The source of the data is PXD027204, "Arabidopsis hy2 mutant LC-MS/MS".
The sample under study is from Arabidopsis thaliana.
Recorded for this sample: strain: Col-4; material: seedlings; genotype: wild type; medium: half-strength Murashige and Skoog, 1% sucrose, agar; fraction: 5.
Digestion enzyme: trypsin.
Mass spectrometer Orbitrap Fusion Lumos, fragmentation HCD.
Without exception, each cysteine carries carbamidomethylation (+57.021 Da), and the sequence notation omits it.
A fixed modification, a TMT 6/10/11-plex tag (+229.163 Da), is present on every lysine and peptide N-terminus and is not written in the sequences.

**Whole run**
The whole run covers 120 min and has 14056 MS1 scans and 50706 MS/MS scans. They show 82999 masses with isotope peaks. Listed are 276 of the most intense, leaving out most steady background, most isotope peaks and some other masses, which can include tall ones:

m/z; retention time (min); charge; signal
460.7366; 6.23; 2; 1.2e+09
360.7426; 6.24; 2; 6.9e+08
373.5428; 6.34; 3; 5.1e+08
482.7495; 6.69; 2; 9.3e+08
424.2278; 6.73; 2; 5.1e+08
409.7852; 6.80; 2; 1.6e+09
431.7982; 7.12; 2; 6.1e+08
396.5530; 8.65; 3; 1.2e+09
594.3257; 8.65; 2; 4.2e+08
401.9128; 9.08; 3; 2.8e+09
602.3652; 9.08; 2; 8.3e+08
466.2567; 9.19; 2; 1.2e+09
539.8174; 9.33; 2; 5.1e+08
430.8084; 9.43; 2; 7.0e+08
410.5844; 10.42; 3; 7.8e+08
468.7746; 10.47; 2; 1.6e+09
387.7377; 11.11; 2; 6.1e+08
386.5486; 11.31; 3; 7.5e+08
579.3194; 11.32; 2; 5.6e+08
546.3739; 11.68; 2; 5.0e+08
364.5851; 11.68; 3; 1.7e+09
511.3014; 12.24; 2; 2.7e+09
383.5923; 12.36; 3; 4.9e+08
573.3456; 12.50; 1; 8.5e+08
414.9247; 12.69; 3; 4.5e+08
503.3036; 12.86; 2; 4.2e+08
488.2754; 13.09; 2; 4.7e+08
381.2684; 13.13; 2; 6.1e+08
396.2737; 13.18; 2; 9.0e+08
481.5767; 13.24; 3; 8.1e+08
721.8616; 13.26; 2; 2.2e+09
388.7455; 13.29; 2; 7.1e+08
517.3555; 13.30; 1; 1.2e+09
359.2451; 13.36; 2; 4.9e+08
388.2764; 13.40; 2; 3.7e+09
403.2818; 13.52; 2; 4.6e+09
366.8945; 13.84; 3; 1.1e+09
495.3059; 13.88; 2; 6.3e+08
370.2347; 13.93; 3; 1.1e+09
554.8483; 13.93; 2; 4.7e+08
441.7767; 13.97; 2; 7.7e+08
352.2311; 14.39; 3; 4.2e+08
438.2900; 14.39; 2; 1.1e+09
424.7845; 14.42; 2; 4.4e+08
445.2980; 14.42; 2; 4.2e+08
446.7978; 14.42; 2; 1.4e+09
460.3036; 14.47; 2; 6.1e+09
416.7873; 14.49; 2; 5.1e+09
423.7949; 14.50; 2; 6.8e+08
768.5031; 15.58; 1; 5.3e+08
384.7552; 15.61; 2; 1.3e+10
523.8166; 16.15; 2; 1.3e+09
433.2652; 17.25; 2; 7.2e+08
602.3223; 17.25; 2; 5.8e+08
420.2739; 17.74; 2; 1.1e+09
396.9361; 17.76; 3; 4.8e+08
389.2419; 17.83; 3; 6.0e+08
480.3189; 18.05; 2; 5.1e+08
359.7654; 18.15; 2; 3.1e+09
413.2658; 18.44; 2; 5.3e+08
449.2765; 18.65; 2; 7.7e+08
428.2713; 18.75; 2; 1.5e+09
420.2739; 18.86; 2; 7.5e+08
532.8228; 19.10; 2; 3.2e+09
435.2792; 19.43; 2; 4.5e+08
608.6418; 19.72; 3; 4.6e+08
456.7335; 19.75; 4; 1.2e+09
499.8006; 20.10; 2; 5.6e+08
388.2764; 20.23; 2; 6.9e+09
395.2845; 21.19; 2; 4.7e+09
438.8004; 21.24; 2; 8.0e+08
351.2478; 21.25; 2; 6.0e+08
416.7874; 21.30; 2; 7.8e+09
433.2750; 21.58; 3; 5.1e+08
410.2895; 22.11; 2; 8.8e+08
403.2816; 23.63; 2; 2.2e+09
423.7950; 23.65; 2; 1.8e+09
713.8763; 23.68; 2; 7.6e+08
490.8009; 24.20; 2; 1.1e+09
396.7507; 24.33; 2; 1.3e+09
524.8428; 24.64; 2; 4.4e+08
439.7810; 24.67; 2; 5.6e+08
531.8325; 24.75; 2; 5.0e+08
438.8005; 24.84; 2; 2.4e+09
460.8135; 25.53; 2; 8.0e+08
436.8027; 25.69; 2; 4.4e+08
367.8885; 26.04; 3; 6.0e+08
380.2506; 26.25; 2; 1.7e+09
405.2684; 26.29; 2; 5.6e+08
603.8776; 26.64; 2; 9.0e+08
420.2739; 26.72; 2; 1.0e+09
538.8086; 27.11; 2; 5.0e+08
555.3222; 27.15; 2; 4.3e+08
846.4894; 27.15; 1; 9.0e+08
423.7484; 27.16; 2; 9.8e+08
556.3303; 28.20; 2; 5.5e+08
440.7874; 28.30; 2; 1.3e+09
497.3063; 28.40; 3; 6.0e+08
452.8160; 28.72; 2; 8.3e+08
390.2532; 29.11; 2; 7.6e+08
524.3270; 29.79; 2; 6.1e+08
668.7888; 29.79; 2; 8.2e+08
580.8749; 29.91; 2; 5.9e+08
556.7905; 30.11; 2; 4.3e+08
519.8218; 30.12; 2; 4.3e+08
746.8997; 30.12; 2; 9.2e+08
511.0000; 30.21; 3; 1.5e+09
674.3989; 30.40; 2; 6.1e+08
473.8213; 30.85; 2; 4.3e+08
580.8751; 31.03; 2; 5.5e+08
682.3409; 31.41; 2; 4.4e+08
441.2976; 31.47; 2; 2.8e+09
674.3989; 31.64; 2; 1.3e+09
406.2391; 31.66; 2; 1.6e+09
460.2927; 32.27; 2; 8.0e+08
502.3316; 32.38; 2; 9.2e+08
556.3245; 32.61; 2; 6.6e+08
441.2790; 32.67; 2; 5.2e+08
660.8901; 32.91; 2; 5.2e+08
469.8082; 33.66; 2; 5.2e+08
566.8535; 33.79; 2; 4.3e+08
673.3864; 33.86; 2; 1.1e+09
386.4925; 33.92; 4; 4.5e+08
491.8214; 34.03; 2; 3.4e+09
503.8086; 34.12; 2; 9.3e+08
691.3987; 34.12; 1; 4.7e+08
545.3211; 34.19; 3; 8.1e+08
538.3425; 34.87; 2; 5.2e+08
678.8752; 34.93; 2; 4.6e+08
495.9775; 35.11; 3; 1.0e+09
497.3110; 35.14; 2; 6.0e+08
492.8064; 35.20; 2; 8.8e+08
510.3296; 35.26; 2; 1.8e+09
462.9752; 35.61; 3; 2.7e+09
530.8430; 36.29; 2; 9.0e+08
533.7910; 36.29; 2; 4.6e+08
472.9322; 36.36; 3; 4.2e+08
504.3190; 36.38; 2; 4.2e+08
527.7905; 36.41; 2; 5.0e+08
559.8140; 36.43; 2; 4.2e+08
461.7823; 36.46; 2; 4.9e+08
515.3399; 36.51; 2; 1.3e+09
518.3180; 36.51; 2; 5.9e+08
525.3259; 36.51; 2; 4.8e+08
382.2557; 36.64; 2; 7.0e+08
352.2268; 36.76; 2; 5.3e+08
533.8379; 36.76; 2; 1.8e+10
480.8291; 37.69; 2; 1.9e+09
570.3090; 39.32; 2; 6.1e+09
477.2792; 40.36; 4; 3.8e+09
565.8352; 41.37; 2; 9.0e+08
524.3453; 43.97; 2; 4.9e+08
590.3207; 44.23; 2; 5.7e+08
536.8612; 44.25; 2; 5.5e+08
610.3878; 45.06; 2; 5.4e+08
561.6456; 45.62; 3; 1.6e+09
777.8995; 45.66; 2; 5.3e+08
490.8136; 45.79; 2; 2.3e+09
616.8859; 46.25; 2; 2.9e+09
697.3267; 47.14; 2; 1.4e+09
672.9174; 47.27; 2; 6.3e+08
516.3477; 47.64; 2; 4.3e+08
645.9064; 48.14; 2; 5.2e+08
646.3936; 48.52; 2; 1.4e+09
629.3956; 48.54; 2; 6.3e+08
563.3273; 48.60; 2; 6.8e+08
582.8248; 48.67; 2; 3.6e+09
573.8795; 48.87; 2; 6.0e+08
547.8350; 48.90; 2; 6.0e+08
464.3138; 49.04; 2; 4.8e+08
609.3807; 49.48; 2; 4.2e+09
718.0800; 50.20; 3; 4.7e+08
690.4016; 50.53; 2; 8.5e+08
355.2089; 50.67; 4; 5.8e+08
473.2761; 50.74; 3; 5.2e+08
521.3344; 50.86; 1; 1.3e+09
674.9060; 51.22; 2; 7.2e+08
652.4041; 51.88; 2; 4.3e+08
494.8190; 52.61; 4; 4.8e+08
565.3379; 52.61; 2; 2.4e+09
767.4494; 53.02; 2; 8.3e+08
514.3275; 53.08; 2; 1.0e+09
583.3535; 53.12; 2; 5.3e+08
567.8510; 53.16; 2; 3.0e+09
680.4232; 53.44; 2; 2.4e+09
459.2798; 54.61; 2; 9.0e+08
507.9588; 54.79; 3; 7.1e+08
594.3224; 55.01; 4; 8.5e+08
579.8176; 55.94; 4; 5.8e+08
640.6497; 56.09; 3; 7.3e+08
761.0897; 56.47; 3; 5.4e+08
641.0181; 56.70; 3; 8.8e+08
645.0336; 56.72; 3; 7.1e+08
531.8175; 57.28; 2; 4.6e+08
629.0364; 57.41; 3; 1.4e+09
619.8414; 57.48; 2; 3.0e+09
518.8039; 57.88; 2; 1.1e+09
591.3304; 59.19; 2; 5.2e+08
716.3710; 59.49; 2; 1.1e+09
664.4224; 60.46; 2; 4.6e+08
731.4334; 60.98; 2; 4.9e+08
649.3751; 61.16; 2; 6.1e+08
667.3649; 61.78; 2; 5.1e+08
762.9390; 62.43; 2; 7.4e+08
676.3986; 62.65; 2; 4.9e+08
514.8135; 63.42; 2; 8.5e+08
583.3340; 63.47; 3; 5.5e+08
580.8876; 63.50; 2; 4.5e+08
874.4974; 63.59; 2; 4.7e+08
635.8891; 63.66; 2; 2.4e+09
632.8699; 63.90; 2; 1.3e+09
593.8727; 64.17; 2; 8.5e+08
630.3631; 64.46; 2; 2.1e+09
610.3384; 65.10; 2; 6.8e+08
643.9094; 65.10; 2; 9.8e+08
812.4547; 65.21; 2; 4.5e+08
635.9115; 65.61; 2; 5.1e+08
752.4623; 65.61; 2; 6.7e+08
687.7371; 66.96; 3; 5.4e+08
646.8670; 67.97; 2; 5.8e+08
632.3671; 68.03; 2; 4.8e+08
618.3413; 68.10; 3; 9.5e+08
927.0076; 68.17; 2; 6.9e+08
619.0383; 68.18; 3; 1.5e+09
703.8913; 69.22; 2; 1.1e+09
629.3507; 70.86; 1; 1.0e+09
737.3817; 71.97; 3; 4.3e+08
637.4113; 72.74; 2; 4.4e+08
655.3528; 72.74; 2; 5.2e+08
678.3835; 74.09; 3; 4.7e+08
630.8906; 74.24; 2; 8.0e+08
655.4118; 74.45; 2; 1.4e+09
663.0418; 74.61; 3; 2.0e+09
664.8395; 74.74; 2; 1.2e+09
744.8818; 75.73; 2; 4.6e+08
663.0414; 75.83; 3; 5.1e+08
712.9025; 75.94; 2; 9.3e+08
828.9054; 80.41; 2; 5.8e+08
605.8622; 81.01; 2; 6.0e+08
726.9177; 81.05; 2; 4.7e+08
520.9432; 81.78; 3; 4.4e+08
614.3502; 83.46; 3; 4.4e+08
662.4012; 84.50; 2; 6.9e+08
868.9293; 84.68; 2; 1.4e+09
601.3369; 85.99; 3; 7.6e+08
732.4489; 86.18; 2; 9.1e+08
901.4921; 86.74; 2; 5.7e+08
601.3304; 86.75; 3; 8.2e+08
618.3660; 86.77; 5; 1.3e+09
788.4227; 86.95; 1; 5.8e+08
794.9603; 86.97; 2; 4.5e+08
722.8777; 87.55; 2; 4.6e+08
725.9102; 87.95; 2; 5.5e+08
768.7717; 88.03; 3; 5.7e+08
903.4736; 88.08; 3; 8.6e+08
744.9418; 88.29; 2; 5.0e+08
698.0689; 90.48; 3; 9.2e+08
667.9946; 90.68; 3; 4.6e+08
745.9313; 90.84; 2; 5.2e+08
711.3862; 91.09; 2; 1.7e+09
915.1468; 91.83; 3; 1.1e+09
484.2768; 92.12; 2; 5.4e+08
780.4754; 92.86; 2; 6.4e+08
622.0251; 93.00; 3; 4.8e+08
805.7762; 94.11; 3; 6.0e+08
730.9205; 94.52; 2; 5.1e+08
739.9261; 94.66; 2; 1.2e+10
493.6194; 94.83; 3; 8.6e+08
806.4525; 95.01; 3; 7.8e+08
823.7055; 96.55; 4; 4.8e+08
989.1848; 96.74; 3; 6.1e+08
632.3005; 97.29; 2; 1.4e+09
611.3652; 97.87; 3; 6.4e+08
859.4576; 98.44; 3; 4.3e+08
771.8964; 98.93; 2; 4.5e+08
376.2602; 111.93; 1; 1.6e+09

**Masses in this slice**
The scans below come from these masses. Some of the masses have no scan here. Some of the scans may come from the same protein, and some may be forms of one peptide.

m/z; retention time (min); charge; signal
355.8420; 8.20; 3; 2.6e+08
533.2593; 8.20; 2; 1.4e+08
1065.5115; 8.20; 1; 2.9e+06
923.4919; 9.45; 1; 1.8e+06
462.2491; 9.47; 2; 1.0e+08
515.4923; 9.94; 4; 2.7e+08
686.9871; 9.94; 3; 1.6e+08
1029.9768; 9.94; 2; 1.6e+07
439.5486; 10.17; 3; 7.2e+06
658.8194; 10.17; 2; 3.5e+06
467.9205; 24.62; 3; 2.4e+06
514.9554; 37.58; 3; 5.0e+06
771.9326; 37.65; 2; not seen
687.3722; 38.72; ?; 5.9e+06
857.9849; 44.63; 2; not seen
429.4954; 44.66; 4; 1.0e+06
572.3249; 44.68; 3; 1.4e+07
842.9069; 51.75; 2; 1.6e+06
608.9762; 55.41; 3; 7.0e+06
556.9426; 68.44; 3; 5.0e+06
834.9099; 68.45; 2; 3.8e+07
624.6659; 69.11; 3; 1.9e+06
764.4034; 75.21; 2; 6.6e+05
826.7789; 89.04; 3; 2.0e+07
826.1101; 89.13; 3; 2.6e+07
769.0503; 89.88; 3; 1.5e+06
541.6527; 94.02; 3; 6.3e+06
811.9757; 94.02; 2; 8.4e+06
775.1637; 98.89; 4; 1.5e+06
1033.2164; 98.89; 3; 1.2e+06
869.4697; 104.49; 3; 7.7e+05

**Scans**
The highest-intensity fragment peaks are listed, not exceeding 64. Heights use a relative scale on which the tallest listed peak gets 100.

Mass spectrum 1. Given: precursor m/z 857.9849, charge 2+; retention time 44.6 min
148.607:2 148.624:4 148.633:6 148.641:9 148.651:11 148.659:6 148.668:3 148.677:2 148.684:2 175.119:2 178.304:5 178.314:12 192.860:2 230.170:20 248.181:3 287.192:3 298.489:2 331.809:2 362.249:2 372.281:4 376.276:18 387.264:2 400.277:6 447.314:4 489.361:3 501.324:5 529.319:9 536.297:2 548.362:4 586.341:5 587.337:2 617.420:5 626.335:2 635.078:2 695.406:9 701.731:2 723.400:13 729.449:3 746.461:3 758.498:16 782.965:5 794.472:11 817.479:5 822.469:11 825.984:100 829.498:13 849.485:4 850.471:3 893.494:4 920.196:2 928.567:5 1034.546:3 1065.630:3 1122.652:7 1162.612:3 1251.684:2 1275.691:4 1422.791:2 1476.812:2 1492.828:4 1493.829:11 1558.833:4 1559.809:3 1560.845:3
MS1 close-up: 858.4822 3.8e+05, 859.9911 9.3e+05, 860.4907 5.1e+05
Top hit: GLEGHVM(ox)EQLK (very high)
From: MLP-like protein 328 (MLP328, Q9ZVF3) (or a close relative)
Ions assigned:
mz,ion
230.170,tag ion
287.192,b1
372.281,a2
376.276,y1
400.277,b2
489.361,y2
501.324,a3
529.319,b3
586.341,b4
617.420,y3
695.406,a5
723.400,b5
746.461,y4
794.472,a6
822.469,b6
825.984,precursor-CH4SO²⁺
829.498,y5-CH4SO
893.494,y5
928.567,y6-CH4SO
1034.546,b8-CH4SO
1065.630,y7-CH4SO
1122.652,y8-CH4SO
1162.612,b9-CH4SO
1251.684,y9-CH4SO
1275.691,b10-CH4SO

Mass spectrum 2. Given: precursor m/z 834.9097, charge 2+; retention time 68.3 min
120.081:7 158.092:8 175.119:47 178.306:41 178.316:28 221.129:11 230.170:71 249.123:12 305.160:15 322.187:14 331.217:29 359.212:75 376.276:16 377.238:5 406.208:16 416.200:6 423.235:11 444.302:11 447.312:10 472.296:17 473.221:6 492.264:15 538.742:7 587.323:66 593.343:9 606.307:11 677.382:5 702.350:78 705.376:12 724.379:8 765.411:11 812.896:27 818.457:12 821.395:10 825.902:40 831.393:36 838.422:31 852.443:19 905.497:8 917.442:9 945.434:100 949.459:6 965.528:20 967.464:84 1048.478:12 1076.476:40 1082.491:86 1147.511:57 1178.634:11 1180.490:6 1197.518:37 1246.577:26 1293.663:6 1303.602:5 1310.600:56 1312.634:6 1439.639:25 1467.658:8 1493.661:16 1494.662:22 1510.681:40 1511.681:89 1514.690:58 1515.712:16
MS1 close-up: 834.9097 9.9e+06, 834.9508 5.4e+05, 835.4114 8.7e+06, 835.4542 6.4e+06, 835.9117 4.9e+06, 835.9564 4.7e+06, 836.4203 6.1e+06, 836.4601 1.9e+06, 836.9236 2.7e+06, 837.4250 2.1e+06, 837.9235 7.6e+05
Top hit: EIDDENMAVTFR (very high)
From: MLP-like protein 328 (MLP328, Q9ZVF3)
Ions assigned:
mz,ion
120.081,Imm-F
158.092,y1-NH3
175.119,y1
221.129,internal TF-CO
230.170,tag ion
249.123,internal TF
305.160,y2-NH3
322.187,y2
331.217,a1
359.212,b1
406.208,y3-NH3
423.235,y3
444.302,a2
472.296,b2
587.323,b3
593.343,y5
702.350,b4
724.379,y6
821.395,y7-NH3
825.902,precursor-H2O²⁺
831.393,b5
838.422,y7
917.442,a6
945.434,b6
949.459,y8-H2O
967.464,y8
1048.478,a7
1076.476,b7
1082.491,y9
1147.511,b8
1180.490,y10-NH3
1197.518,y10
1246.577,b9
1310.600,y11
Probably mixed in: FDNVLSGCTAK, 2+, precursor 835.46. Ions: y1 376.276, y2 447.312, b2 492.264, b3 606.307, b4 705.376, y5 765.411, b5 818.457, y6 852.443, b6 905.497, y7 965.528, y9 1178.634, y10 1293.663

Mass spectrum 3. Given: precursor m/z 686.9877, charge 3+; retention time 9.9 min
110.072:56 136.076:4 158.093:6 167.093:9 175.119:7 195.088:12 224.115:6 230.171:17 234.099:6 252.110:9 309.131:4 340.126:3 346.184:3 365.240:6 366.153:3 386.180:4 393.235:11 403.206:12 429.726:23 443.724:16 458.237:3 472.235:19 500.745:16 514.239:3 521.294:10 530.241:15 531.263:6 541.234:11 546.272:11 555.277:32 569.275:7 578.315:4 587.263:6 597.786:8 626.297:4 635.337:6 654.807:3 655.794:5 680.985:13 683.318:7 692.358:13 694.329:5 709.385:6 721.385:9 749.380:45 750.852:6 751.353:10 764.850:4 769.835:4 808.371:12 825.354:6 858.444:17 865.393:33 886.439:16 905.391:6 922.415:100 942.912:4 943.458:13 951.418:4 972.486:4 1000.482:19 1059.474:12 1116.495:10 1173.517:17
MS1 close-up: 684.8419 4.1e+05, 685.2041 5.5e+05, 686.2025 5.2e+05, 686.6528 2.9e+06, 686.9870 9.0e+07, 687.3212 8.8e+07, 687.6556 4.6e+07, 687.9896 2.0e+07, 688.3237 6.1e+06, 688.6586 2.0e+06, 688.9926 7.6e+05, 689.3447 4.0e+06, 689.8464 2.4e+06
Top hit: YQGGGGHGGHGGGGYQGGGGR (very high)
From: Glycine-rich protein 3 short isoform (GRP3S, Q9ZSJ6)
Ions assigned:
mz,ion
110.072,Imm-H
136.076,Imm-Y
158.093,y1-NH3
167.093,internal GH-CO
175.119,y1
195.088,internal GH
230.171,tag ion
252.110,internal GGH
309.131,internal GGGH
346.184,y4
365.240,a1
386.180,y5-NH3
393.235,b1
403.206,y5
443.724,b7²⁺
472.235,b8²⁺
500.745,b9²⁺
514.239,y6-NH3
521.294,b2
530.241,y12²⁺
531.263,y6
569.275,b10²⁺
578.315,b3
587.263,y14²⁺
597.786,b11²⁺
626.297,b12²⁺
635.337,b4
654.807,b13²⁺
655.794,y15²⁺
680.985,precursor-H2O³⁺
683.318,b14²⁺
692.358,b5
694.329,y7
721.385,a6
749.380,b6
751.353,y8
764.850,b15²⁺
769.835,y19²⁺
808.371,y9
825.354,y20-NH3²⁺
858.444,a7
865.393,y10
886.439,b7
905.391,y11-NH3
922.415,y11
943.458,b8
972.486,a9
1000.482,b9
1059.474,y12
1116.495,y13
1173.517,y14

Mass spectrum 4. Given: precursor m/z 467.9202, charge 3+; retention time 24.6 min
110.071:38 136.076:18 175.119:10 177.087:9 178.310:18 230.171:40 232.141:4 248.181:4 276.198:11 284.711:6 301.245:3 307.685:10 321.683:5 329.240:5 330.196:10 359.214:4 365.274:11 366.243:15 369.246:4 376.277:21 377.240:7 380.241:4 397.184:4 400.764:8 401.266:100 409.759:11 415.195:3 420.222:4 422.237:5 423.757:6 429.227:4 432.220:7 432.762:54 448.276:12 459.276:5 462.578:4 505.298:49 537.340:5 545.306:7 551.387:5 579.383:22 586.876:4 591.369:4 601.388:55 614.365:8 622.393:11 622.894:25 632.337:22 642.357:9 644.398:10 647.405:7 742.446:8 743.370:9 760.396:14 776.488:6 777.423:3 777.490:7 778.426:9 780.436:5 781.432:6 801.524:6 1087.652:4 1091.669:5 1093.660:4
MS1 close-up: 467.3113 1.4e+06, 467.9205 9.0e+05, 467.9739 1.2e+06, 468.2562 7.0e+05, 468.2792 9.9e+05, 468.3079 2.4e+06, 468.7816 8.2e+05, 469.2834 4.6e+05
Top hit: FAGHQSLQER (very high)
From: Transmembrane protein (DUF616) (EMB2756, F4HV06)
Ions assigned:
mz,ion
110.071,Imm-H
175.119,y1
230.171,tag ion
321.683,b4²⁺
377.240,b1
415.195,y3-NH3
420.222,b6-H2O²⁺
429.227,b6²⁺
432.220,y3
448.276,b2
505.298,b3
545.306,y4
614.365,a4
632.337,y5
642.357,b4
743.370,y6-NH3
760.396,y6

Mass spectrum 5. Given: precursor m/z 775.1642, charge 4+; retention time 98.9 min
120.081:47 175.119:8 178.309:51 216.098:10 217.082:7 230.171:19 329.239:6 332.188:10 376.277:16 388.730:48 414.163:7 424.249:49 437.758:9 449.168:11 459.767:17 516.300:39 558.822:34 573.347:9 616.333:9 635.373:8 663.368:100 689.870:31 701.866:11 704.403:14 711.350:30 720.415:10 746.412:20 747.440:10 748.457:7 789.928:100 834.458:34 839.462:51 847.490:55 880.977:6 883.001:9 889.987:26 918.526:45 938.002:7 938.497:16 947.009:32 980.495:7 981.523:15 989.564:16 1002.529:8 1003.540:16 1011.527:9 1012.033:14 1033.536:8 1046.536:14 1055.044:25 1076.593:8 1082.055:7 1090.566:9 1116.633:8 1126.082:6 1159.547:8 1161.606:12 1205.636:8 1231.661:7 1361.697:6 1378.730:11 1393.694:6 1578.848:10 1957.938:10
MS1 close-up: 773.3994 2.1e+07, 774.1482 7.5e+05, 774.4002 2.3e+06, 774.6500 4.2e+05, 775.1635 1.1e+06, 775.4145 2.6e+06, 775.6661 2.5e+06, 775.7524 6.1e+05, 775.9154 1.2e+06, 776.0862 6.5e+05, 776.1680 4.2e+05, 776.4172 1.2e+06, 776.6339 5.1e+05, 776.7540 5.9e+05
Top hit: TGQFLAAASENTVSIFDIENNNKR (very high)
From: Transcriptional corepressor LEUNIG_HOMOLOG (LUH, O48847)
Ions assigned:
mz,ion
120.081,Imm-F
175.119,y1
216.098,internal NT
217.082,internal SE
230.171,tag ion
437.758,y5²⁺
516.300,b3
558.822,y7²⁺
616.333,y8²⁺
635.373,a4
663.368,b4
689.870,y9²⁺
746.412,y10²⁺
789.928,y11²⁺
839.462,y12²⁺
847.490,b6
880.977,y13-H2O²⁺
889.987,y13²⁺
918.526,b7
938.002,y14-H2O²⁺
938.497,y14-NH3²⁺
947.009,y14²⁺
989.564,b8
1002.529,y15-H2O²⁺
1011.527,y15²⁺
1012.033,y15²⁺ M+1
1046.536,y16-NH3²⁺
1055.044,y16²⁺
1076.593,b9
1082.055,y17-NH3²⁺
1090.566,y17²⁺
1116.633,y7
1126.082,y18²⁺
1161.606,y19²⁺
1205.636,b10
1231.661,y8
1361.697,y9-NH3
1378.730,y9
1578.848,y11

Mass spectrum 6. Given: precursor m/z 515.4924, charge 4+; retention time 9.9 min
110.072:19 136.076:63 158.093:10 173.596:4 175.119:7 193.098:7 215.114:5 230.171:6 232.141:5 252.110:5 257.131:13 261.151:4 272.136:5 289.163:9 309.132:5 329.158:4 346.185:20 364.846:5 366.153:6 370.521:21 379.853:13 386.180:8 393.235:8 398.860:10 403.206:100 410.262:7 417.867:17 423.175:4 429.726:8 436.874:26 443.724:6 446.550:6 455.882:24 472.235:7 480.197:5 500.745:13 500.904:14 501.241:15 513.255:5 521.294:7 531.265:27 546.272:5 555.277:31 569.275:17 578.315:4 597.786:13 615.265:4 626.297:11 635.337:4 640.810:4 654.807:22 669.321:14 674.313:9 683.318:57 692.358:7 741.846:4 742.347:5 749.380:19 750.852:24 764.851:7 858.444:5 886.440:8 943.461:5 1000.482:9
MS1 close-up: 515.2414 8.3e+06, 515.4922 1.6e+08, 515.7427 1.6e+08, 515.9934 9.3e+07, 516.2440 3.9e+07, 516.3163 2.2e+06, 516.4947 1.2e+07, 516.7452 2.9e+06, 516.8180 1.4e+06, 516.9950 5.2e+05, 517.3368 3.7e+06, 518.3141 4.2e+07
The same neutral mass as scan 3, at another charge and at about the same time. Recurring here: that scan's b12²⁺, b13²⁺, b14²⁺, b15²⁺, y1, y4, y5 and y6.
Top hit: YQGGGGHGGHGGGGYQGGGGR (very high)
From: Glycine-rich protein 3 short isoform (GRP3S, Q9ZSJ6)
Ions assigned:
mz,ion
110.072,Imm-H
136.076,Imm-Y
158.093,y1-NH3
173.596,y4²⁺
175.119,y1
215.114,y2-NH3
230.171,tag ion
232.141,y2
252.110,internal GGH
272.136,y3-NH3
289.163,y3
309.132,internal GGGH
329.158,y4-NH3
346.185,y4
379.853,b10³⁺
386.180,y5-NH3
393.235,b1
398.860,b11³⁺
403.206,y5
417.867,b12³⁺
436.874,b13³⁺
443.724,b7²⁺
455.882,b14³⁺
472.235,b8²⁺
500.745,b9²⁺
521.294,b2
531.265,y6
569.275,b10²⁺
578.315,b3
597.786,b11²⁺
626.297,b12²⁺
635.337,b4
654.807,b13²⁺
674.313,b14-H2O²⁺
683.318,b14²⁺
692.358,b5
749.380,b6
764.851,b15²⁺
858.444,a7
886.440,b7
943.461,b8
1000.482,b9

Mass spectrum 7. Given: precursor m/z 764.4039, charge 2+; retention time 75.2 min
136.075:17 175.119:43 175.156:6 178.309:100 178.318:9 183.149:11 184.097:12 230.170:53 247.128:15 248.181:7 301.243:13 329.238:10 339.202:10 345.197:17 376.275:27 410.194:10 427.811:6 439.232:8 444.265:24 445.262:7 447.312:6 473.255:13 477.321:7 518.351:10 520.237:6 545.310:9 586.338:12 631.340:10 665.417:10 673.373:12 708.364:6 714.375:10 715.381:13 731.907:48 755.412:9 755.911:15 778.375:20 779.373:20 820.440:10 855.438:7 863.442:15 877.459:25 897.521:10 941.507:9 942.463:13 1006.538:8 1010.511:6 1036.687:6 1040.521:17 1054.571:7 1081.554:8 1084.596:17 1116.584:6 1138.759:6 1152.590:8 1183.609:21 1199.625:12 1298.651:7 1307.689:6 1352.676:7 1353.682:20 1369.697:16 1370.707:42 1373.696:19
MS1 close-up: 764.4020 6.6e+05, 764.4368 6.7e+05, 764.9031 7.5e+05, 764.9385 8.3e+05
Top hit: DQLSFGYVVDR (very high)
From: TOD1/MUCI70 glycosyltransferase-like domain-containing protein (C24_LOCUS20609, A0A5S9Y057)
Ions assigned:
mz,ion
136.075,Imm-Y
175.119,y1
230.170,tag ion
345.197,b1
445.262,a2
473.255,b2
586.338,b3
673.373,b4
708.364,y6
820.440,b5
855.438,y7
877.459,b6
942.463,y8
1040.521,b7
1183.609,y10
1353.682,b10

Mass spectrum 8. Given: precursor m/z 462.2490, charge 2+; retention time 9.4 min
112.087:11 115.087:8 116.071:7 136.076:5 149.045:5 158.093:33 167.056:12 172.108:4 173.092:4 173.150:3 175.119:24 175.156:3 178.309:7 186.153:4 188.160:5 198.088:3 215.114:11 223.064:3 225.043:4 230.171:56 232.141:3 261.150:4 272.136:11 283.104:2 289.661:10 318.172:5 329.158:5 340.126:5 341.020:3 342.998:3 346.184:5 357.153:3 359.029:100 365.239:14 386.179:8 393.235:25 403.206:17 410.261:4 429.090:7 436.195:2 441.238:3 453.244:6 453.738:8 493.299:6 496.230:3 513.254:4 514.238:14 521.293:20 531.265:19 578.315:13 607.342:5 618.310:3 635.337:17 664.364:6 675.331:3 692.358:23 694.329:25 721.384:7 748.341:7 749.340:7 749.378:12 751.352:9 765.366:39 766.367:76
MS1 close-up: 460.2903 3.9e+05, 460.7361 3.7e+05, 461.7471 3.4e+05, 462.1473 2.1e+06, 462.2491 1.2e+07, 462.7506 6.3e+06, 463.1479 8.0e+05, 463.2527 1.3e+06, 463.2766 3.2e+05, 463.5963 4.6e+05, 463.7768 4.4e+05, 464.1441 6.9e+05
Against scan 6, this peptide measures about 1135.46 Da lighter. Shared peaks include scan 6's b4, b5, b6, y1, y2, y4, y5 and y6.
Top hit: YQGGGGR (very high)
From: Glycine-rich protein 3 short isoform (GRP3S, Q9ZSJ6) (or a close relative)
Ions assigned:
mz,ion
112.087,Imm-R-NH3
136.076,Imm-Y
158.093,y1-NH3
175.119,y1
215.114,y2-NH3
230.171,tag ion
232.141,y2
272.136,y3-NH3
329.158,y4-NH3
346.184,y4
365.239,a1
386.179,y5-NH3
393.235,b1
403.206,y5
453.244,precursor-H2O²⁺
453.738,precursor-NH3²⁺
493.299,a2
514.238,y6-NH3
521.293,b2
531.265,y6
578.315,b3
607.342,a4
618.310,b4-NH3
635.337,b4
664.364,a5
675.331,b5-NH3
692.358,b5
721.384,a6
749.378,b6

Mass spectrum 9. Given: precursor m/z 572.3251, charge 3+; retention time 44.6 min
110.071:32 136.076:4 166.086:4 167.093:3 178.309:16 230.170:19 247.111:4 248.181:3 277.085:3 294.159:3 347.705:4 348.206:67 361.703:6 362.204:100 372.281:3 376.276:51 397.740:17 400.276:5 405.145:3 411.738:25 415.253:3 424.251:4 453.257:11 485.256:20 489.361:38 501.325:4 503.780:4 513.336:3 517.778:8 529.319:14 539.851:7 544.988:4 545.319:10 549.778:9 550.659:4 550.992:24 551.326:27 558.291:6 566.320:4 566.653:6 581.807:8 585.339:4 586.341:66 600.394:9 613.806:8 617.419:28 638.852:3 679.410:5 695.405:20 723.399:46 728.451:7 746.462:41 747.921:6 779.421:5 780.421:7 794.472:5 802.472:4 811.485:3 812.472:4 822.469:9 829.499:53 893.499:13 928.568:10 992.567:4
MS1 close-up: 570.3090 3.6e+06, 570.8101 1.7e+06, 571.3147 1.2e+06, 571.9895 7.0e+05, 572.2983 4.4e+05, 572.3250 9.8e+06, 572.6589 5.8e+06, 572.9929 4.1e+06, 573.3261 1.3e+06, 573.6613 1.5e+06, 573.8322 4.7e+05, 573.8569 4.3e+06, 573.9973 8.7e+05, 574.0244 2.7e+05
Same neutral mass as scan 1, at another charge and at about the same time. The peaks in common include scan 1's b4, b5, b6, y1, y2, y3, y4 and y5.
Top hit: GLEGHVM(ox)EQLK (very high)
From: MLP-like protein 328 (MLP328, Q9ZVF3) (or a close relative)
Ions assigned:
mz,ion
110.071,Imm-H
230.170,tag ion
247.111,internal VM(ox)
277.085,internal M(ox)E
294.159,internal GHV
362.204,b5²⁺
372.281,a2
376.276,y1
400.276,b2
405.145,internal M(ox)EQ
411.738,b6²⁺
485.256,b7²⁺
489.361,y2
501.325,a3
529.319,b3
549.778,b8²⁺
550.992,precursor-CH4SO³⁺
551.326,precursor-CH4SO³⁺ M+1
566.320,precursor-H2O³⁺
566.653,precursor-NH3³⁺
586.341,b4
600.394,y3-NH3
613.806,b9²⁺
617.419,y3
695.405,a5
723.399,b5
728.451,y4-H2O
746.462,y4
794.472,a6
822.469,b6
829.499,y5-CH4SO
893.499,y5
928.568,y6-CH4SO
992.567,y6

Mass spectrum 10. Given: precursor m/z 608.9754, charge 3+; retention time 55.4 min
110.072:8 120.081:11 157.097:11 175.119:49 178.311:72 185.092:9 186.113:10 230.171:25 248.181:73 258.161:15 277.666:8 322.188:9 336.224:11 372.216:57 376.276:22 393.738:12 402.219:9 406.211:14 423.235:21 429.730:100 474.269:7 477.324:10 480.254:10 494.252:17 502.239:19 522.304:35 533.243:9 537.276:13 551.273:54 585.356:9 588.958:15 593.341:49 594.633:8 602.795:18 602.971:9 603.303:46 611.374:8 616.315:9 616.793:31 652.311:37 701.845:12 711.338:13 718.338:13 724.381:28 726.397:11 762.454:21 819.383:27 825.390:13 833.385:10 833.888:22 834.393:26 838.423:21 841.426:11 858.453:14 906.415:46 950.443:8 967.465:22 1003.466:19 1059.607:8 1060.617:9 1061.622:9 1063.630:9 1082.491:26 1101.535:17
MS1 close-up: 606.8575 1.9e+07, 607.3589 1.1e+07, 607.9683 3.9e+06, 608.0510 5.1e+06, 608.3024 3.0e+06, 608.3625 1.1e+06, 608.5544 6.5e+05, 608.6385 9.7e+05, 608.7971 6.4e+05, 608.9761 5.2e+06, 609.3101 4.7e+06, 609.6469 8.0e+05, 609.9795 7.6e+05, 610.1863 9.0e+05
Compared with scan 2, the neutral mass is about 156.10 Da heavier. Shared peaks include scan 2's y1, y2, y3, y5, y6, y7, y8 and y9. Moved by the same mass: scan 2's b4 to 858.453 (b5 here), b6 to 1101.535 (b7 here).
Top hit: REIDDENMAVTFR (very high)
From: MLP-like protein 328 (MLP328, Q9ZVF3)
Ions assigned:
mz,ion
120.081,Imm-F
175.119,y1
230.171,tag ion
258.161,b2²⁺
322.188,y2
372.216,b4²⁺
406.211,y3-NH3
423.235,y3
429.730,b5²⁺
494.252,b6²⁺
522.304,y4
533.243,y9-NH3²⁺
551.273,b7²⁺
593.341,y5
602.971,precursor-H2O³⁺
603.303,precursor-NH3³⁺
611.374,b3-NH3
616.793,b8²⁺
652.311,b9²⁺
701.845,b10²⁺
724.381,y6
726.397,b4-NH3
838.423,y7
841.426,b5-NH3
858.453,b5
950.443,y8-NH3
967.465,y8
1082.491,y9
1101.535,b7

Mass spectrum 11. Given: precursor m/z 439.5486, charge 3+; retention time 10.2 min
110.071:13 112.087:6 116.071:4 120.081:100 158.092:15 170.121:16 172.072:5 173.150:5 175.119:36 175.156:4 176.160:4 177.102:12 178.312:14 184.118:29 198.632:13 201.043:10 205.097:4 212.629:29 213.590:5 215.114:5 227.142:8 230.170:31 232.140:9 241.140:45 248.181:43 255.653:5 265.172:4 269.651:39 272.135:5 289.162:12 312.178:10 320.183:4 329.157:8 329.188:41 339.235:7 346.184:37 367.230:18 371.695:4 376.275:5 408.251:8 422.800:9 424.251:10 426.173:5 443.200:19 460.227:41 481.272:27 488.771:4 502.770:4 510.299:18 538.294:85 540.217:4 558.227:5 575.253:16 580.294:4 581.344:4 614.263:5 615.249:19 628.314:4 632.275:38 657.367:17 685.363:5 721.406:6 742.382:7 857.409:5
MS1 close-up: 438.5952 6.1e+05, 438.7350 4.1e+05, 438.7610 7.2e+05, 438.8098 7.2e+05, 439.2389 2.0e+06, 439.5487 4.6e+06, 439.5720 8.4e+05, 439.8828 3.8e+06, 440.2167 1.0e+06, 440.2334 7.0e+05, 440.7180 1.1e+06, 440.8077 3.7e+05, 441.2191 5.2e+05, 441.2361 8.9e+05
Top hit: HGGGFGDNGGGR (very high)
From: Glycine-rich protein 3 short isoform (GRP3S, Q9ZSJ6)
Ions assigned:
mz,ion
110.071,Imm-H
112.087,Imm-R-NH3
120.081,Imm-F
158.092,y1-NH3
172.072,internal NG
175.119,y1
177.102,internal GF-CO
184.118,b1²⁺
205.097,internal GF
212.629,b2²⁺
215.114,y2-NH3
230.170,tag ion
232.140,y2
241.140,b3²⁺
269.651,b4²⁺
272.135,y3-NH3
289.162,y3
329.157,y4-NH3
339.235,a1
346.184,y4
367.230,b1
371.695,b6²⁺
424.251,b2
443.200,y5-NH3
460.227,y5
481.272,b3
510.299,a4
538.294,b4
558.227,y6-NH3
575.253,y6
614.263,y7-H2O
615.249,y7-NH3
632.275,y7
657.367,a5
685.363,b5
742.382,b6
857.409,b7

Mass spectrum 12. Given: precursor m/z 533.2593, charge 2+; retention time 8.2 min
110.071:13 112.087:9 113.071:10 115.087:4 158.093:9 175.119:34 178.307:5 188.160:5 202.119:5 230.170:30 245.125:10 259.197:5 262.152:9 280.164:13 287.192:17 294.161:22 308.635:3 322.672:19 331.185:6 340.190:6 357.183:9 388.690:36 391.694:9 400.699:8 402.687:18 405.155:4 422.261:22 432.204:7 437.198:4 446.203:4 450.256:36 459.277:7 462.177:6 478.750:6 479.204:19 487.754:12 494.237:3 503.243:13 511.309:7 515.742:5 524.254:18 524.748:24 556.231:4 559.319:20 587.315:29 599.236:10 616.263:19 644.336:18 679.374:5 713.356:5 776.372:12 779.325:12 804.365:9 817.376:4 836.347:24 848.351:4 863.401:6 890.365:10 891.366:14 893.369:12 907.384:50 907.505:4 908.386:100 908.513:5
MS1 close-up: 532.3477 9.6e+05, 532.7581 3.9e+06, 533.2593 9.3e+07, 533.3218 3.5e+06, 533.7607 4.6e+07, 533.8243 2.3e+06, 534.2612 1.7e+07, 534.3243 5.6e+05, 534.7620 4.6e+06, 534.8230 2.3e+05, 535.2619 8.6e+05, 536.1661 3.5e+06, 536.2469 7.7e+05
Top hit: GYHGCSR (very high)
From: Glycine-rich protein 3 short isoform (GRP3S, Q9ZSJ6)
Ions assigned:
mz,ion
110.071,Imm-H
112.087,Imm-R-NH3
158.093,y1-NH3
175.119,y1
230.170,tag ion
245.125,y2-NH3
259.197,a1
262.152,y2
287.192,b1
308.635,y5²⁺
322.672,b4²⁺
402.687,b5²⁺
405.155,y3-NH3
422.261,a2
437.198,b6-H2O²⁺
446.203,b6²⁺
450.256,b2
462.177,y4-NH3
479.204,y4
524.254,precursor-H2O²⁺
524.748,precursor-NH3²⁺
559.319,a3
587.315,b3
599.236,y5-NH3
616.263,y5
644.336,b4
776.372,a5
779.325,y6
804.365,b5

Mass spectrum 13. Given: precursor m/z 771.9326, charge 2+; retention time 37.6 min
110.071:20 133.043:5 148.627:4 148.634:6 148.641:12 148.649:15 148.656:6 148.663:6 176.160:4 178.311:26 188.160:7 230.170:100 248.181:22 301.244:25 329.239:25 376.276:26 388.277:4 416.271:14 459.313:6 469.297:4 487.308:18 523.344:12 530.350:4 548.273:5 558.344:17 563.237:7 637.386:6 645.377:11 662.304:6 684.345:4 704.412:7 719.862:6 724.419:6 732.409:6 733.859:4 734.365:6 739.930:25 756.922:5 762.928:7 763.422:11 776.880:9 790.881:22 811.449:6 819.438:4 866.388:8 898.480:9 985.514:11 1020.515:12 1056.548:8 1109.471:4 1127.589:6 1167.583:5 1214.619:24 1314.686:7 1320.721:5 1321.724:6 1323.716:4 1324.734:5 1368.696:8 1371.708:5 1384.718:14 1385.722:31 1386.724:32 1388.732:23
Top hit: VSAASSSSNFK (very high)
From: GPN-loop GTPase QQT2 (QQT2, Q8W586)
Ions assigned:
mz,ion
230.170,tag ion
301.244,a1
329.239,b1
376.276,y1
388.277,a2
416.271,b2
459.313,a3
469.297,b3-H2O
487.308,b3
523.344,y2
530.350,a4
558.344,b4
637.386,y3
645.377,b5
704.412,a6
724.419,y4
732.409,b6
762.928,precursor-H2O²⁺
763.422,precursor-NH3²⁺
811.449,y5
819.438,b7
898.480,y6
985.514,y7
1020.515,b9
1056.548,y8
1127.589,y9
1167.583,b10
1214.619,y10

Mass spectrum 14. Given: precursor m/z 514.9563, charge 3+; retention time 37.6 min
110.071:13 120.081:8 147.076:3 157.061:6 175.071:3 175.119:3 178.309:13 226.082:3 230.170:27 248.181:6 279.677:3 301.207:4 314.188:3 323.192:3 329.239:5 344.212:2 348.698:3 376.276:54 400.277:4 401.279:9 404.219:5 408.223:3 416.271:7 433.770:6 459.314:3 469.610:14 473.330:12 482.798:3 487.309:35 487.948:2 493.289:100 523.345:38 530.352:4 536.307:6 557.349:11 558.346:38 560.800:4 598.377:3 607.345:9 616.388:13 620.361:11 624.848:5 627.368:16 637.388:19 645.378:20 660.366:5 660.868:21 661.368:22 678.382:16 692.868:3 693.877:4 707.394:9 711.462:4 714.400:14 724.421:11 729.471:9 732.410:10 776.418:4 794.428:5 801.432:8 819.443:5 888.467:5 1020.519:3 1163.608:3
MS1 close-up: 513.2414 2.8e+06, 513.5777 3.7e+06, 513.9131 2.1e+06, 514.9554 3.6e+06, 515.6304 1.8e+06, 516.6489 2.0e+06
Same neutral mass as scan 13, at another charge and at about the same time. The peaks in common include scan 13's b5, b6, b7, b9, y1, y2, y3 and y4.
Top hit: VSAASSSSNFK (very high)
From: GPN-loop GTPase QQT2 (QQT2, Q8W586)
Ions assigned:
mz,ion
120.081,Imm-F
147.076,internal SS-CO
157.061,internal SS-H2O
175.071,internal SS
230.170,tag ion
329.239,b1
376.276,y1
416.271,b2
459.314,a3
487.309,b3
523.345,y2
530.352,a4
558.346,b4
620.361,y3-NH3
627.368,b5-H2O
637.388,y3
645.378,b5
707.394,y4-NH3
714.400,b6-H2O
724.421,y4
732.410,b6
794.428,y5-NH3
801.432,b7-H2O
819.443,b7
888.467,b8-H2O
1020.519,b9

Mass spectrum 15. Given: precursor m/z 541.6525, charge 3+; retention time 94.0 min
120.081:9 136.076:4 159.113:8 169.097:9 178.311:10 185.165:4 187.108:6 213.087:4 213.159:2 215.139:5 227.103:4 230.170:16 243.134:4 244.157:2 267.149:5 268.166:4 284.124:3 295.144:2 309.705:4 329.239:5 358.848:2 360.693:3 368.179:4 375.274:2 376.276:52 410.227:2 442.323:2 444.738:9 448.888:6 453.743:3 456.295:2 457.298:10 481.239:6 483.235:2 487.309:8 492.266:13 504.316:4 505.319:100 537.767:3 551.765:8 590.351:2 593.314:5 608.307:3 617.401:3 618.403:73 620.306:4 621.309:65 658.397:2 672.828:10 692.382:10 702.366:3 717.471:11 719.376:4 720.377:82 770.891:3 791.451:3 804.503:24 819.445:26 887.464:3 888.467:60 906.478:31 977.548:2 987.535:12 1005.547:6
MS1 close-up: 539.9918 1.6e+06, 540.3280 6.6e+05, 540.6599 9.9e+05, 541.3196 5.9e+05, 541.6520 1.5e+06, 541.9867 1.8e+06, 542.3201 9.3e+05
Top hit: FDEVVSVIEK (very high)
From: GPN-loop GTPase QQT2 (QQT2, Q8W586)
Ions assigned:
mz,ion
120.081,Imm-F
159.113,internal VS-CO
169.097,internal VS-H2O
185.165,internal VI-CO
187.108,internal VS
213.159,internal VI
215.139,internal IE-CO
230.170,tag ion
243.134,internal IE
244.157,y2-H2O²⁺
309.705,y3²⁺
376.276,y1
487.309,y2-H2O
492.266,b2
505.319,y2
593.314,a3
618.403,y3
621.309,b3
692.382,a4
702.366,b4-H2O
717.471,y4
720.377,b4
791.451,a5
804.503,y5
819.445,b5
888.467,b6-H2O
906.478,b6
977.548,a7
987.535,b7-H2O
1005.547,b7

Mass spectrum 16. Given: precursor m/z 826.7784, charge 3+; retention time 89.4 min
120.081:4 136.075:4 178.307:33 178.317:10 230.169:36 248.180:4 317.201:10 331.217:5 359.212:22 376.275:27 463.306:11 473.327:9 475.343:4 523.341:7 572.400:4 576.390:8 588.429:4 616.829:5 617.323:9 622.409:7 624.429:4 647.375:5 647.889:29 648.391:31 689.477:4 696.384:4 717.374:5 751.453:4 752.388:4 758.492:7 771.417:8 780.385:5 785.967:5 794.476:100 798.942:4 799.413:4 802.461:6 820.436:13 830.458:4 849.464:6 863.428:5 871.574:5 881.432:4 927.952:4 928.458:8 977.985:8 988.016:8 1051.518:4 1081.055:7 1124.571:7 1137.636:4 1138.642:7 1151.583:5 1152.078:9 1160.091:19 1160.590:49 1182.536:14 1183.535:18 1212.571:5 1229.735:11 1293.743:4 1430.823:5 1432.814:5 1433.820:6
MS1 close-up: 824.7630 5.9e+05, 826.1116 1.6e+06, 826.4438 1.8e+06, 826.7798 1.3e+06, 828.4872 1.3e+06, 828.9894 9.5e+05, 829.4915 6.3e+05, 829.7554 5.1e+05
Top hit: SWNYTWDGKEEVFK at M+2 (very high)
From: a variant or close relative of MLP-like protein 328 (MLP328, Q9ZVF3)
Ions assigned:
mz,ion
120.081,Imm-F
136.075,Imm-Y
230.169,tag ion
317.201,b1
376.275,y1
523.341,y2
617.323,b3
622.409,y3
647.889,y7²⁺
648.391,y7²⁺ M+1
751.453,y4
752.388,a4
780.385,b4
820.436,precursor-NH3³⁺
863.428,b10²⁺
881.432,b5
927.952,b11²⁺
928.458,b11²⁺ M+1
1182.536,b7
1183.535,b7 M+1

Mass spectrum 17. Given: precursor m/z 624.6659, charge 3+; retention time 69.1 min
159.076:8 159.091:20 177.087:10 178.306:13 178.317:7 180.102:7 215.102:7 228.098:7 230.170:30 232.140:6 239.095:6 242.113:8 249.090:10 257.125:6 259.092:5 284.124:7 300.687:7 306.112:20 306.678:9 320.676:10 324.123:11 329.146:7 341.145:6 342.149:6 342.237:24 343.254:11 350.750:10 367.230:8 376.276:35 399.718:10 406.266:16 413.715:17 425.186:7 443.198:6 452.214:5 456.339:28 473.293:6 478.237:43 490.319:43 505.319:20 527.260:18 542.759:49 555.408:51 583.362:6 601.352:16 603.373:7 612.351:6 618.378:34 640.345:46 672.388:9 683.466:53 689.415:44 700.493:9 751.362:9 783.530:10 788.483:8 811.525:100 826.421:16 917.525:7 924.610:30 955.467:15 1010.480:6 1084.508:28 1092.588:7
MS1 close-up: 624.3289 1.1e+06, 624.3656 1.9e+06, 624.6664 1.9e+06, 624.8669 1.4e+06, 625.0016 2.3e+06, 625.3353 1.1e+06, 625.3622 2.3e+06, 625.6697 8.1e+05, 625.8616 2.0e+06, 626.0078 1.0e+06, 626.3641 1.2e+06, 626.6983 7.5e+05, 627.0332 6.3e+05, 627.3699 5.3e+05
Top hit: HCLWEEVAQNK (very high)
From: Transmembrane protein (DUF616) (EMB2756, F4HV06)
Ions assigned:
mz,ion
159.091,Imm-W
230.170,tag ion
259.092,internal EE
320.676,b3²⁺
367.230,b1
376.276,y1
413.715,b4²⁺
473.293,y2-NH3
478.237,b5²⁺
490.319,y2
527.260,b2
542.759,b6²⁺
601.352,y3-NH3
612.351,a3
618.378,y3
640.345,b3
672.388,y4-NH3
689.415,y4
788.483,y5
826.421,b4
917.525,y6
955.467,b5
1084.508,b6

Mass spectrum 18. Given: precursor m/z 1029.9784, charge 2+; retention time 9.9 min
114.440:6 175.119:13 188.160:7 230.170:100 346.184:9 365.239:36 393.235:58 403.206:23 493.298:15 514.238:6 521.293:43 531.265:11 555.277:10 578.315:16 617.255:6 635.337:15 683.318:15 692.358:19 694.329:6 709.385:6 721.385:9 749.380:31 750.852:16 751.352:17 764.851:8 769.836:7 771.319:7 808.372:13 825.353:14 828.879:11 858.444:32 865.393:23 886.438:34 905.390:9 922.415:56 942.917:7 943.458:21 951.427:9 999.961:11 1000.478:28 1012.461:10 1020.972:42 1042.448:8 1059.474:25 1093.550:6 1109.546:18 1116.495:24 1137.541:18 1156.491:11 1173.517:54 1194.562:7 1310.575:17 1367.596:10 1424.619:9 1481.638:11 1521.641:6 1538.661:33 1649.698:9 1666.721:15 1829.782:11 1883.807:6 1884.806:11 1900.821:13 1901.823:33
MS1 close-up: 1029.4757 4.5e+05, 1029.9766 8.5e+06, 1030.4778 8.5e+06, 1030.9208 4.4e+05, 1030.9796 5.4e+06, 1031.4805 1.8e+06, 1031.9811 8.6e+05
Same neutral mass as scan 3, in a different charge state and at about the same time. The peaks in common include scan 3's y8, y9, y10, y11, y12, y13, y14 and y19²⁺.
Top hit: YQGGGGHGGHGGGGYQGGGGR (very high)
From: Glycine-rich protein 3 short isoform (GRP3S, Q9ZSJ6)
Ions assigned:
mz,ion
175.119,y1
230.170,tag ion
346.184,y4
365.239,a1
393.235,b1
403.206,y5
493.298,a2
514.238,y6-NH3
521.293,b2
531.265,y6
578.315,b3
635.337,b4
683.318,b14²⁺
692.358,b5
694.329,y7
721.385,a6
749.380,b6
751.352,y8
764.851,b15²⁺
769.836,y19²⁺
808.372,y9
825.353,y20-NH3²⁺
828.879,b16²⁺
858.444,a7
865.393,y10
886.438,b7
905.390,y11-NH3
922.415,y11
942.917,b20²⁺
943.458,b8
1000.478,b9
1020.972,precursor-H2O²⁺
1042.448,y12-NH3
1059.474,y12
1109.546,a10
1116.495,y13
1137.541,b10
1156.491,y14-NH3
1173.517,y14
1194.562,b11
1310.575,y15
1367.596,y16
1424.619,y17
1481.638,y18
1521.641,y19-NH3
1538.661,y19
1649.698,y20-NH3
1666.721,y20

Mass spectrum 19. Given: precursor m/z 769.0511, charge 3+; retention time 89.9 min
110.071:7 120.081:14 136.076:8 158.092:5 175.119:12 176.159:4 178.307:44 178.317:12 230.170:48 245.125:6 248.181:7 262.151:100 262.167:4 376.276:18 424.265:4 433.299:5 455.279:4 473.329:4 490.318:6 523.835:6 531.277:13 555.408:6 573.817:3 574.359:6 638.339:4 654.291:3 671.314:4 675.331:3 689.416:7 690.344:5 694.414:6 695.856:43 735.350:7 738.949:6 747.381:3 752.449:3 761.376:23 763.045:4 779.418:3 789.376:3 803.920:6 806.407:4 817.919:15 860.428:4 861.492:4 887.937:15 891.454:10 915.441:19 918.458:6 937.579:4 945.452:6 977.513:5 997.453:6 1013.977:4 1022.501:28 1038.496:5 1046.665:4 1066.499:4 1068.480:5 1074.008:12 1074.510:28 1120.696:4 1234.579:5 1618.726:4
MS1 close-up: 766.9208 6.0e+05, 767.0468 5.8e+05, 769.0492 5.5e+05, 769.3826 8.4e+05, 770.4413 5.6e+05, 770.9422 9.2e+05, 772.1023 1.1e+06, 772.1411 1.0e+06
Top hit: WDSGNKEDMIFFDSR (very high)
From: hypothetical protein (AT9943_LOCUS9846, A0A7G2EJ79)
Ions assigned:
mz,ion
120.081,Imm-F
158.092,y1-NH3
175.119,y1
230.170,tag ion
245.125,y2-NH3
262.151,y2
531.277,b2
573.817,b6²⁺
638.339,b7²⁺
654.291,y5-NH3
671.314,y5
675.331,b4
695.856,b8²⁺
761.376,b9²⁺
763.045,precursor-H2O³⁺
789.376,b5
817.919,b10²⁺
887.937,y13²⁺
891.454,b11²⁺
915.441,y7
945.452,y14²⁺
1013.977,b13-NH3²⁺
1022.501,b13²⁺

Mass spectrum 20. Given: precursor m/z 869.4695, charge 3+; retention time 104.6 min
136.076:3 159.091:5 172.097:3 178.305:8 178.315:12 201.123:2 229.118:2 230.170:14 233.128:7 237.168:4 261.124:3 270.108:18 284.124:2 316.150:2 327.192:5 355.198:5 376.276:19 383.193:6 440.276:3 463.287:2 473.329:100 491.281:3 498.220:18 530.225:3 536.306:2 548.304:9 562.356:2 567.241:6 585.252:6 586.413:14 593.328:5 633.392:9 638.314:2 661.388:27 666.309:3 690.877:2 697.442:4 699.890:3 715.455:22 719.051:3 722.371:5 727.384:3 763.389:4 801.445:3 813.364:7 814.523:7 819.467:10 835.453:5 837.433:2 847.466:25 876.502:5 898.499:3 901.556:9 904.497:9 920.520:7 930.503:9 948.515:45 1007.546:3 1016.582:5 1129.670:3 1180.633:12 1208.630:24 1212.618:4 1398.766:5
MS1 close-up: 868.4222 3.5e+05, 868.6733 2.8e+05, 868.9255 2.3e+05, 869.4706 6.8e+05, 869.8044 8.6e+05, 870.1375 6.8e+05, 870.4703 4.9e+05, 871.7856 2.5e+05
Top hit: GGFGLWTPYPGDLDSVELPK (very high)
From: TOD1/MUCI70 glycosyltransferase-like domain-containing protein (C24_LOCUS20609, A0A5S9Y057)
Ions assigned:
mz,ion
136.076,Imm-Y
159.091,Imm-W
201.123,internal DL-CO
229.118,internal DL
230.170,tag ion
233.128,internal PY-CO
237.168,y2²⁺
261.124,internal PY
270.108,internal PGD
316.150,internal LDS
376.276,y1
383.193,internal PGDL
463.287,a3
473.329,y2
491.281,b3
498.220,internal PGDLD
530.225,internal PYPGD
548.304,b4
585.252,internal PGDLDS
586.413,y3
633.392,a5
661.388,b5
690.877,y11-H2O²⁺
697.442,y4-H2O
699.890,y11²⁺
715.455,y4
814.523,y5
819.467,a6
847.466,b6
901.556,y6
920.520,a7
930.503,b7-H2O
948.515,b7
1016.582,y7
1129.670,y8
1180.633,a9
1208.630,b9
1398.766,y11

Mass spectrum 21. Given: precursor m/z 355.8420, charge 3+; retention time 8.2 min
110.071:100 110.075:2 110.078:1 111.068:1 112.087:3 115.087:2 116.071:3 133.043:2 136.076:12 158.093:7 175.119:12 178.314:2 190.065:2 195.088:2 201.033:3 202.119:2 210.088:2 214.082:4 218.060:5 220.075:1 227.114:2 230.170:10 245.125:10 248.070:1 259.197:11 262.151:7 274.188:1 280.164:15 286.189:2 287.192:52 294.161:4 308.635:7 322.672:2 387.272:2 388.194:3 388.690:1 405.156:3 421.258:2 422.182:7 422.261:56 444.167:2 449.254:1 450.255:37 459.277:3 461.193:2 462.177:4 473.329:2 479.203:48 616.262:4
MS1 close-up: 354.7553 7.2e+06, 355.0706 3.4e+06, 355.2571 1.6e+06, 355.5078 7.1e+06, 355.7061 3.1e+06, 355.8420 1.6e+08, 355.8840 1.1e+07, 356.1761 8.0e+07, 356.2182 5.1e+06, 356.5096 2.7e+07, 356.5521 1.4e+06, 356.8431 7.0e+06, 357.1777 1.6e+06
Same neutral mass as scan 12, in a different charge state and at about the same time. Recurring here: that scan's b1, b2, b4²⁺, y1, y2, y4, y5 and y5²⁺.
Top hit: GYHGCSR (very high)
From: Glycine-rich protein 3 short isoform (GRP3S, Q9ZSJ6)
Ions assigned:
mz,ion
110.071,Imm-H
112.087,Imm-R-NH3
133.043,Imm-C(cam)
136.076,Imm-Y
158.093,y1-NH3
175.119,y1
190.065,internal GC-CO
195.088,internal HG
218.060,internal GC
220.075,internal CS-CO
230.170,tag ion
245.125,y2-NH3
248.070,internal CS
259.197,a1
262.151,y2
287.192,b1
294.161,b3²⁺
308.635,y5²⁺
322.672,b4²⁺
405.156,y3-NH3
422.182,y3
422.261,a2
450.255,b2
461.193,y4-H2O
462.177,y4-NH3
479.203,y4
616.262,y5

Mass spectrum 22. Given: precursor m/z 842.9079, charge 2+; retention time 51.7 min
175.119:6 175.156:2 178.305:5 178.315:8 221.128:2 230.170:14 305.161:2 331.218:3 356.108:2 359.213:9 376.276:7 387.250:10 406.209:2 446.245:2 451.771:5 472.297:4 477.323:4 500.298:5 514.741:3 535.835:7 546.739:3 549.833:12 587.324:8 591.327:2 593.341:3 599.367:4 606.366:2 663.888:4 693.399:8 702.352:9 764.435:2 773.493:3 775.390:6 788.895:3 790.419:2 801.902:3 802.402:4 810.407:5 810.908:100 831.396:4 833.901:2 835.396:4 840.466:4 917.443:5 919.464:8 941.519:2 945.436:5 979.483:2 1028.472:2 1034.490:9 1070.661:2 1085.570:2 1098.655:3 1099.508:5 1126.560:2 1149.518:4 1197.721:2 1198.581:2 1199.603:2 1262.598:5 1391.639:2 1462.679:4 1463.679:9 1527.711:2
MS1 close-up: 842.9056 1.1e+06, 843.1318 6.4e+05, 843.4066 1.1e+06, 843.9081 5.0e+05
Against scan 2, the neutral mass is about 16.00 Da heavier. The peaks in common include that scan's b1, b2, b3, b4, b5, b6, y1 and y5.
Top hit: EIDDENM(ox)AVTFR (very high)
From: MLP-like protein 328 (MLP328, Q9ZVF3)
Ions assigned:
mz,ion
175.119,y1
230.170,tag ion
305.161,y2-NH3
331.218,a1
359.213,b1
406.209,y3-NH3
472.297,b2
587.324,b3
593.341,y5
702.352,b4
790.419,y7-CH4SO
810.908,precursor-CH4SO²⁺
831.396,b5
833.901,precursor-H2O²⁺
917.443,a6
919.464,y8-CH4SO
945.436,b6
1028.472,b7-CH4SO
1034.490,y9-CH4SO
1099.508,b8-CH4SO
1149.518,y10-CH4SO
1198.581,b9-CH4SO
1262.598,y11-CH4SO
Probably mixed in: AKDEPVVENGSTFSETK, 3+, precursor 842.46. Ions: y1 376.276, y2 477.323, y3 606.366, y4 693.399, b3 773.493, y5 840.466, y6 941.519, y8 1085.570, b6 1098.655, b7 1197.721

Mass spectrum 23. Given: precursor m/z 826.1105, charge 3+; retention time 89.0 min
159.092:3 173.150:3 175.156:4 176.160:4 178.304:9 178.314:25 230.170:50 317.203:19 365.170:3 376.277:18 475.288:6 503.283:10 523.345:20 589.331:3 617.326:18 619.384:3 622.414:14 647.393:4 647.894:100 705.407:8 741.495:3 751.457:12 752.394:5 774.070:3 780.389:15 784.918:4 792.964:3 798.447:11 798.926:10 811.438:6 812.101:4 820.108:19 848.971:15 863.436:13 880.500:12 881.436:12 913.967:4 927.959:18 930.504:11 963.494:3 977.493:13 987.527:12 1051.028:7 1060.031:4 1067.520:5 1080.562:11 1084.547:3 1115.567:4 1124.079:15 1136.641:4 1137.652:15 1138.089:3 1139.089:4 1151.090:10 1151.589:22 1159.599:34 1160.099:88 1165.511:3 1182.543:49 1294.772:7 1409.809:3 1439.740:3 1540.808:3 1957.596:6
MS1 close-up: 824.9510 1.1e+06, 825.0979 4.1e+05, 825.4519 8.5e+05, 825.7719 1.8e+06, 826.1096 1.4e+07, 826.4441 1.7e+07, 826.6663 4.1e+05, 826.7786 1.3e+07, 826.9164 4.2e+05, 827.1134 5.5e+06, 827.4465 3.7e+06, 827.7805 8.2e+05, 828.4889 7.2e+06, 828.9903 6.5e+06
Top hit: SWNYTWDGKEEVFK (very high)
From: a variant or close relative of MLP-like protein 328 (MLP328, Q9ZVF3)
Ions assigned:
mz,ion
159.092,Imm-W
230.170,tag ion
317.203,b1
376.277,y1
475.288,a2
503.283,b2
523.345,y2
589.331,a3
617.326,b3
619.384,y6²⁺
622.414,y3
647.894,y7²⁺
705.407,y8²⁺
751.457,y4
752.394,a4
780.389,b4
798.447,y9²⁺
820.108,precursor-H2O³⁺
848.971,y10²⁺
863.436,b10²⁺
880.500,y5
881.436,b5
927.959,b11²⁺
930.504,y11²⁺
977.493,b12²⁺
987.527,y12²⁺
1051.028,b13²⁺
1067.520,b6
1080.562,y13²⁺
1165.511,b7-NH3
1182.543,b7
1294.772,y7
1409.809,y8

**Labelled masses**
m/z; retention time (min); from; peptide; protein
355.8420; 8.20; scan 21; GYHGCSR; GRP3S
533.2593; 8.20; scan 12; GYHGCSR; GRP3S
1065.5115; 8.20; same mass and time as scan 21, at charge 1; GYHGCSR; GRP3S
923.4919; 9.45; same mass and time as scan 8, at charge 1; YQGGGGR; GRP3S (or a close relative)
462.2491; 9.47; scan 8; YQGGGGR; GRP3S (or a close relative)
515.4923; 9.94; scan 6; YQGGGGHGGHGGGGYQGGGGR; GRP3S
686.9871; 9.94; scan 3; YQGGGGHGGHGGGGYQGGGGR; GRP3S
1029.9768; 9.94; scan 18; YQGGGGHGGHGGGGYQGGGGR; GRP3S
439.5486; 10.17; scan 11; HGGGFGDNGGGR; GRP3S
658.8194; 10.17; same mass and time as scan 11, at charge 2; HGGGFGDNGGGR; GRP3S
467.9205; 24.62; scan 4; FAGHQSLQER; Transmembrane protein (DUF616) (F4HV06)
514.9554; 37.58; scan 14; VSAASSSSNFK; QQT2
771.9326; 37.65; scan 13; VSAASSSSNFK; QQT2
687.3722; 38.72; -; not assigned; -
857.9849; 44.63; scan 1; GLEGHVM(ox)EQLK; MLP328 (or a close relative)
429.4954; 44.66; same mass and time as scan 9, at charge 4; GLEGHVM(ox)EQLK; MLP328 (or a close relative)
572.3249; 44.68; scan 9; GLEGHVM(ox)EQLK; MLP328 (or a close relative)
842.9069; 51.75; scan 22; EIDDENM(ox)AVTFR; MLP328
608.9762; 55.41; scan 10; REIDDENMAVTFR; MLP328
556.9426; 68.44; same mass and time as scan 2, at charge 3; EIDDENMAVTFR; MLP328
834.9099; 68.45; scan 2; EIDDENMAVTFR; MLP328
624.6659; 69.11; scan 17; HCLWEEVAQNK; Transmembrane protein (DUF616) (F4HV06)
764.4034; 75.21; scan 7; DQLSFGYVVDR; TOD1/MUCI70 glycosyltransferase-like domain-containing protein (A0A5S9Y057)
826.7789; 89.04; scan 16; SWNYTWDGKEEVFK at M+2; a variant or close relative of MLP328
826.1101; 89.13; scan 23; SWNYTWDGKEEVFK; a variant or close relative of MLP328
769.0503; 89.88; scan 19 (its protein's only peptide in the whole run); WDSGNKEDMIFFDSR; hypothetical protein (A0A7G2EJ79) (rests on one peptide)
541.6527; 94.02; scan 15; FDEVVSVIEK; QQT2
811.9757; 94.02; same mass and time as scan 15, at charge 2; FDEVVSVIEK; QQT2
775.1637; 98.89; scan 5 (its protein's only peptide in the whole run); TGQFLAAASENTVSIFDIENNNKR; LUH (rests on one peptide)
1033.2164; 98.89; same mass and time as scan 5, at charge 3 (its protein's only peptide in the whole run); TGQFLAAASENTVSIFDIENNNKR; LUH (rests on one peptide)
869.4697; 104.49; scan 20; GGFGLWTPYPGDLDSVELPK; TOD1/MUCI70 glycosyltransferase-like domain-containing protein (A0A5S9Y057)

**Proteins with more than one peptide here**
- Scans 1, 2, 9, 10, 16, 22 and 23: 4 peptides of MLP-like protein 328 (MLP328, Q9ZVF3) or of its close relatives.
- Scans 3, 6, 8, 11, 12, 18 and 21: 4 peptides of Glycine-rich protein 3 short isoform (GRP3S, Q9ZSJ6). These scans cover residues 40-72 and 95-101 of its 116 residues. 1 of the peptides could also come from a close relative.
- Scans 4 and 17: 2 peptides of Transmembrane protein (DUF616) (EMB2756, F4HV06). These scans cover residues 421-430 and 602-612 of its 735 residues.
- Scans 7 and 20: 2 peptides of TOD1/MUCI70 glycosyltransferase-like domain-containing protein (C24_LOCUS20609, A0A5S9Y057). These scans cover residues 409-419 and 472-491 of its 499 residues.
- Scans 13, 14 and 15: 2 peptides of GPN-loop GTPase QQT2 (QQT2, Q8W586). These scans cover residues 28-38 and 124-133 of its 379 residues.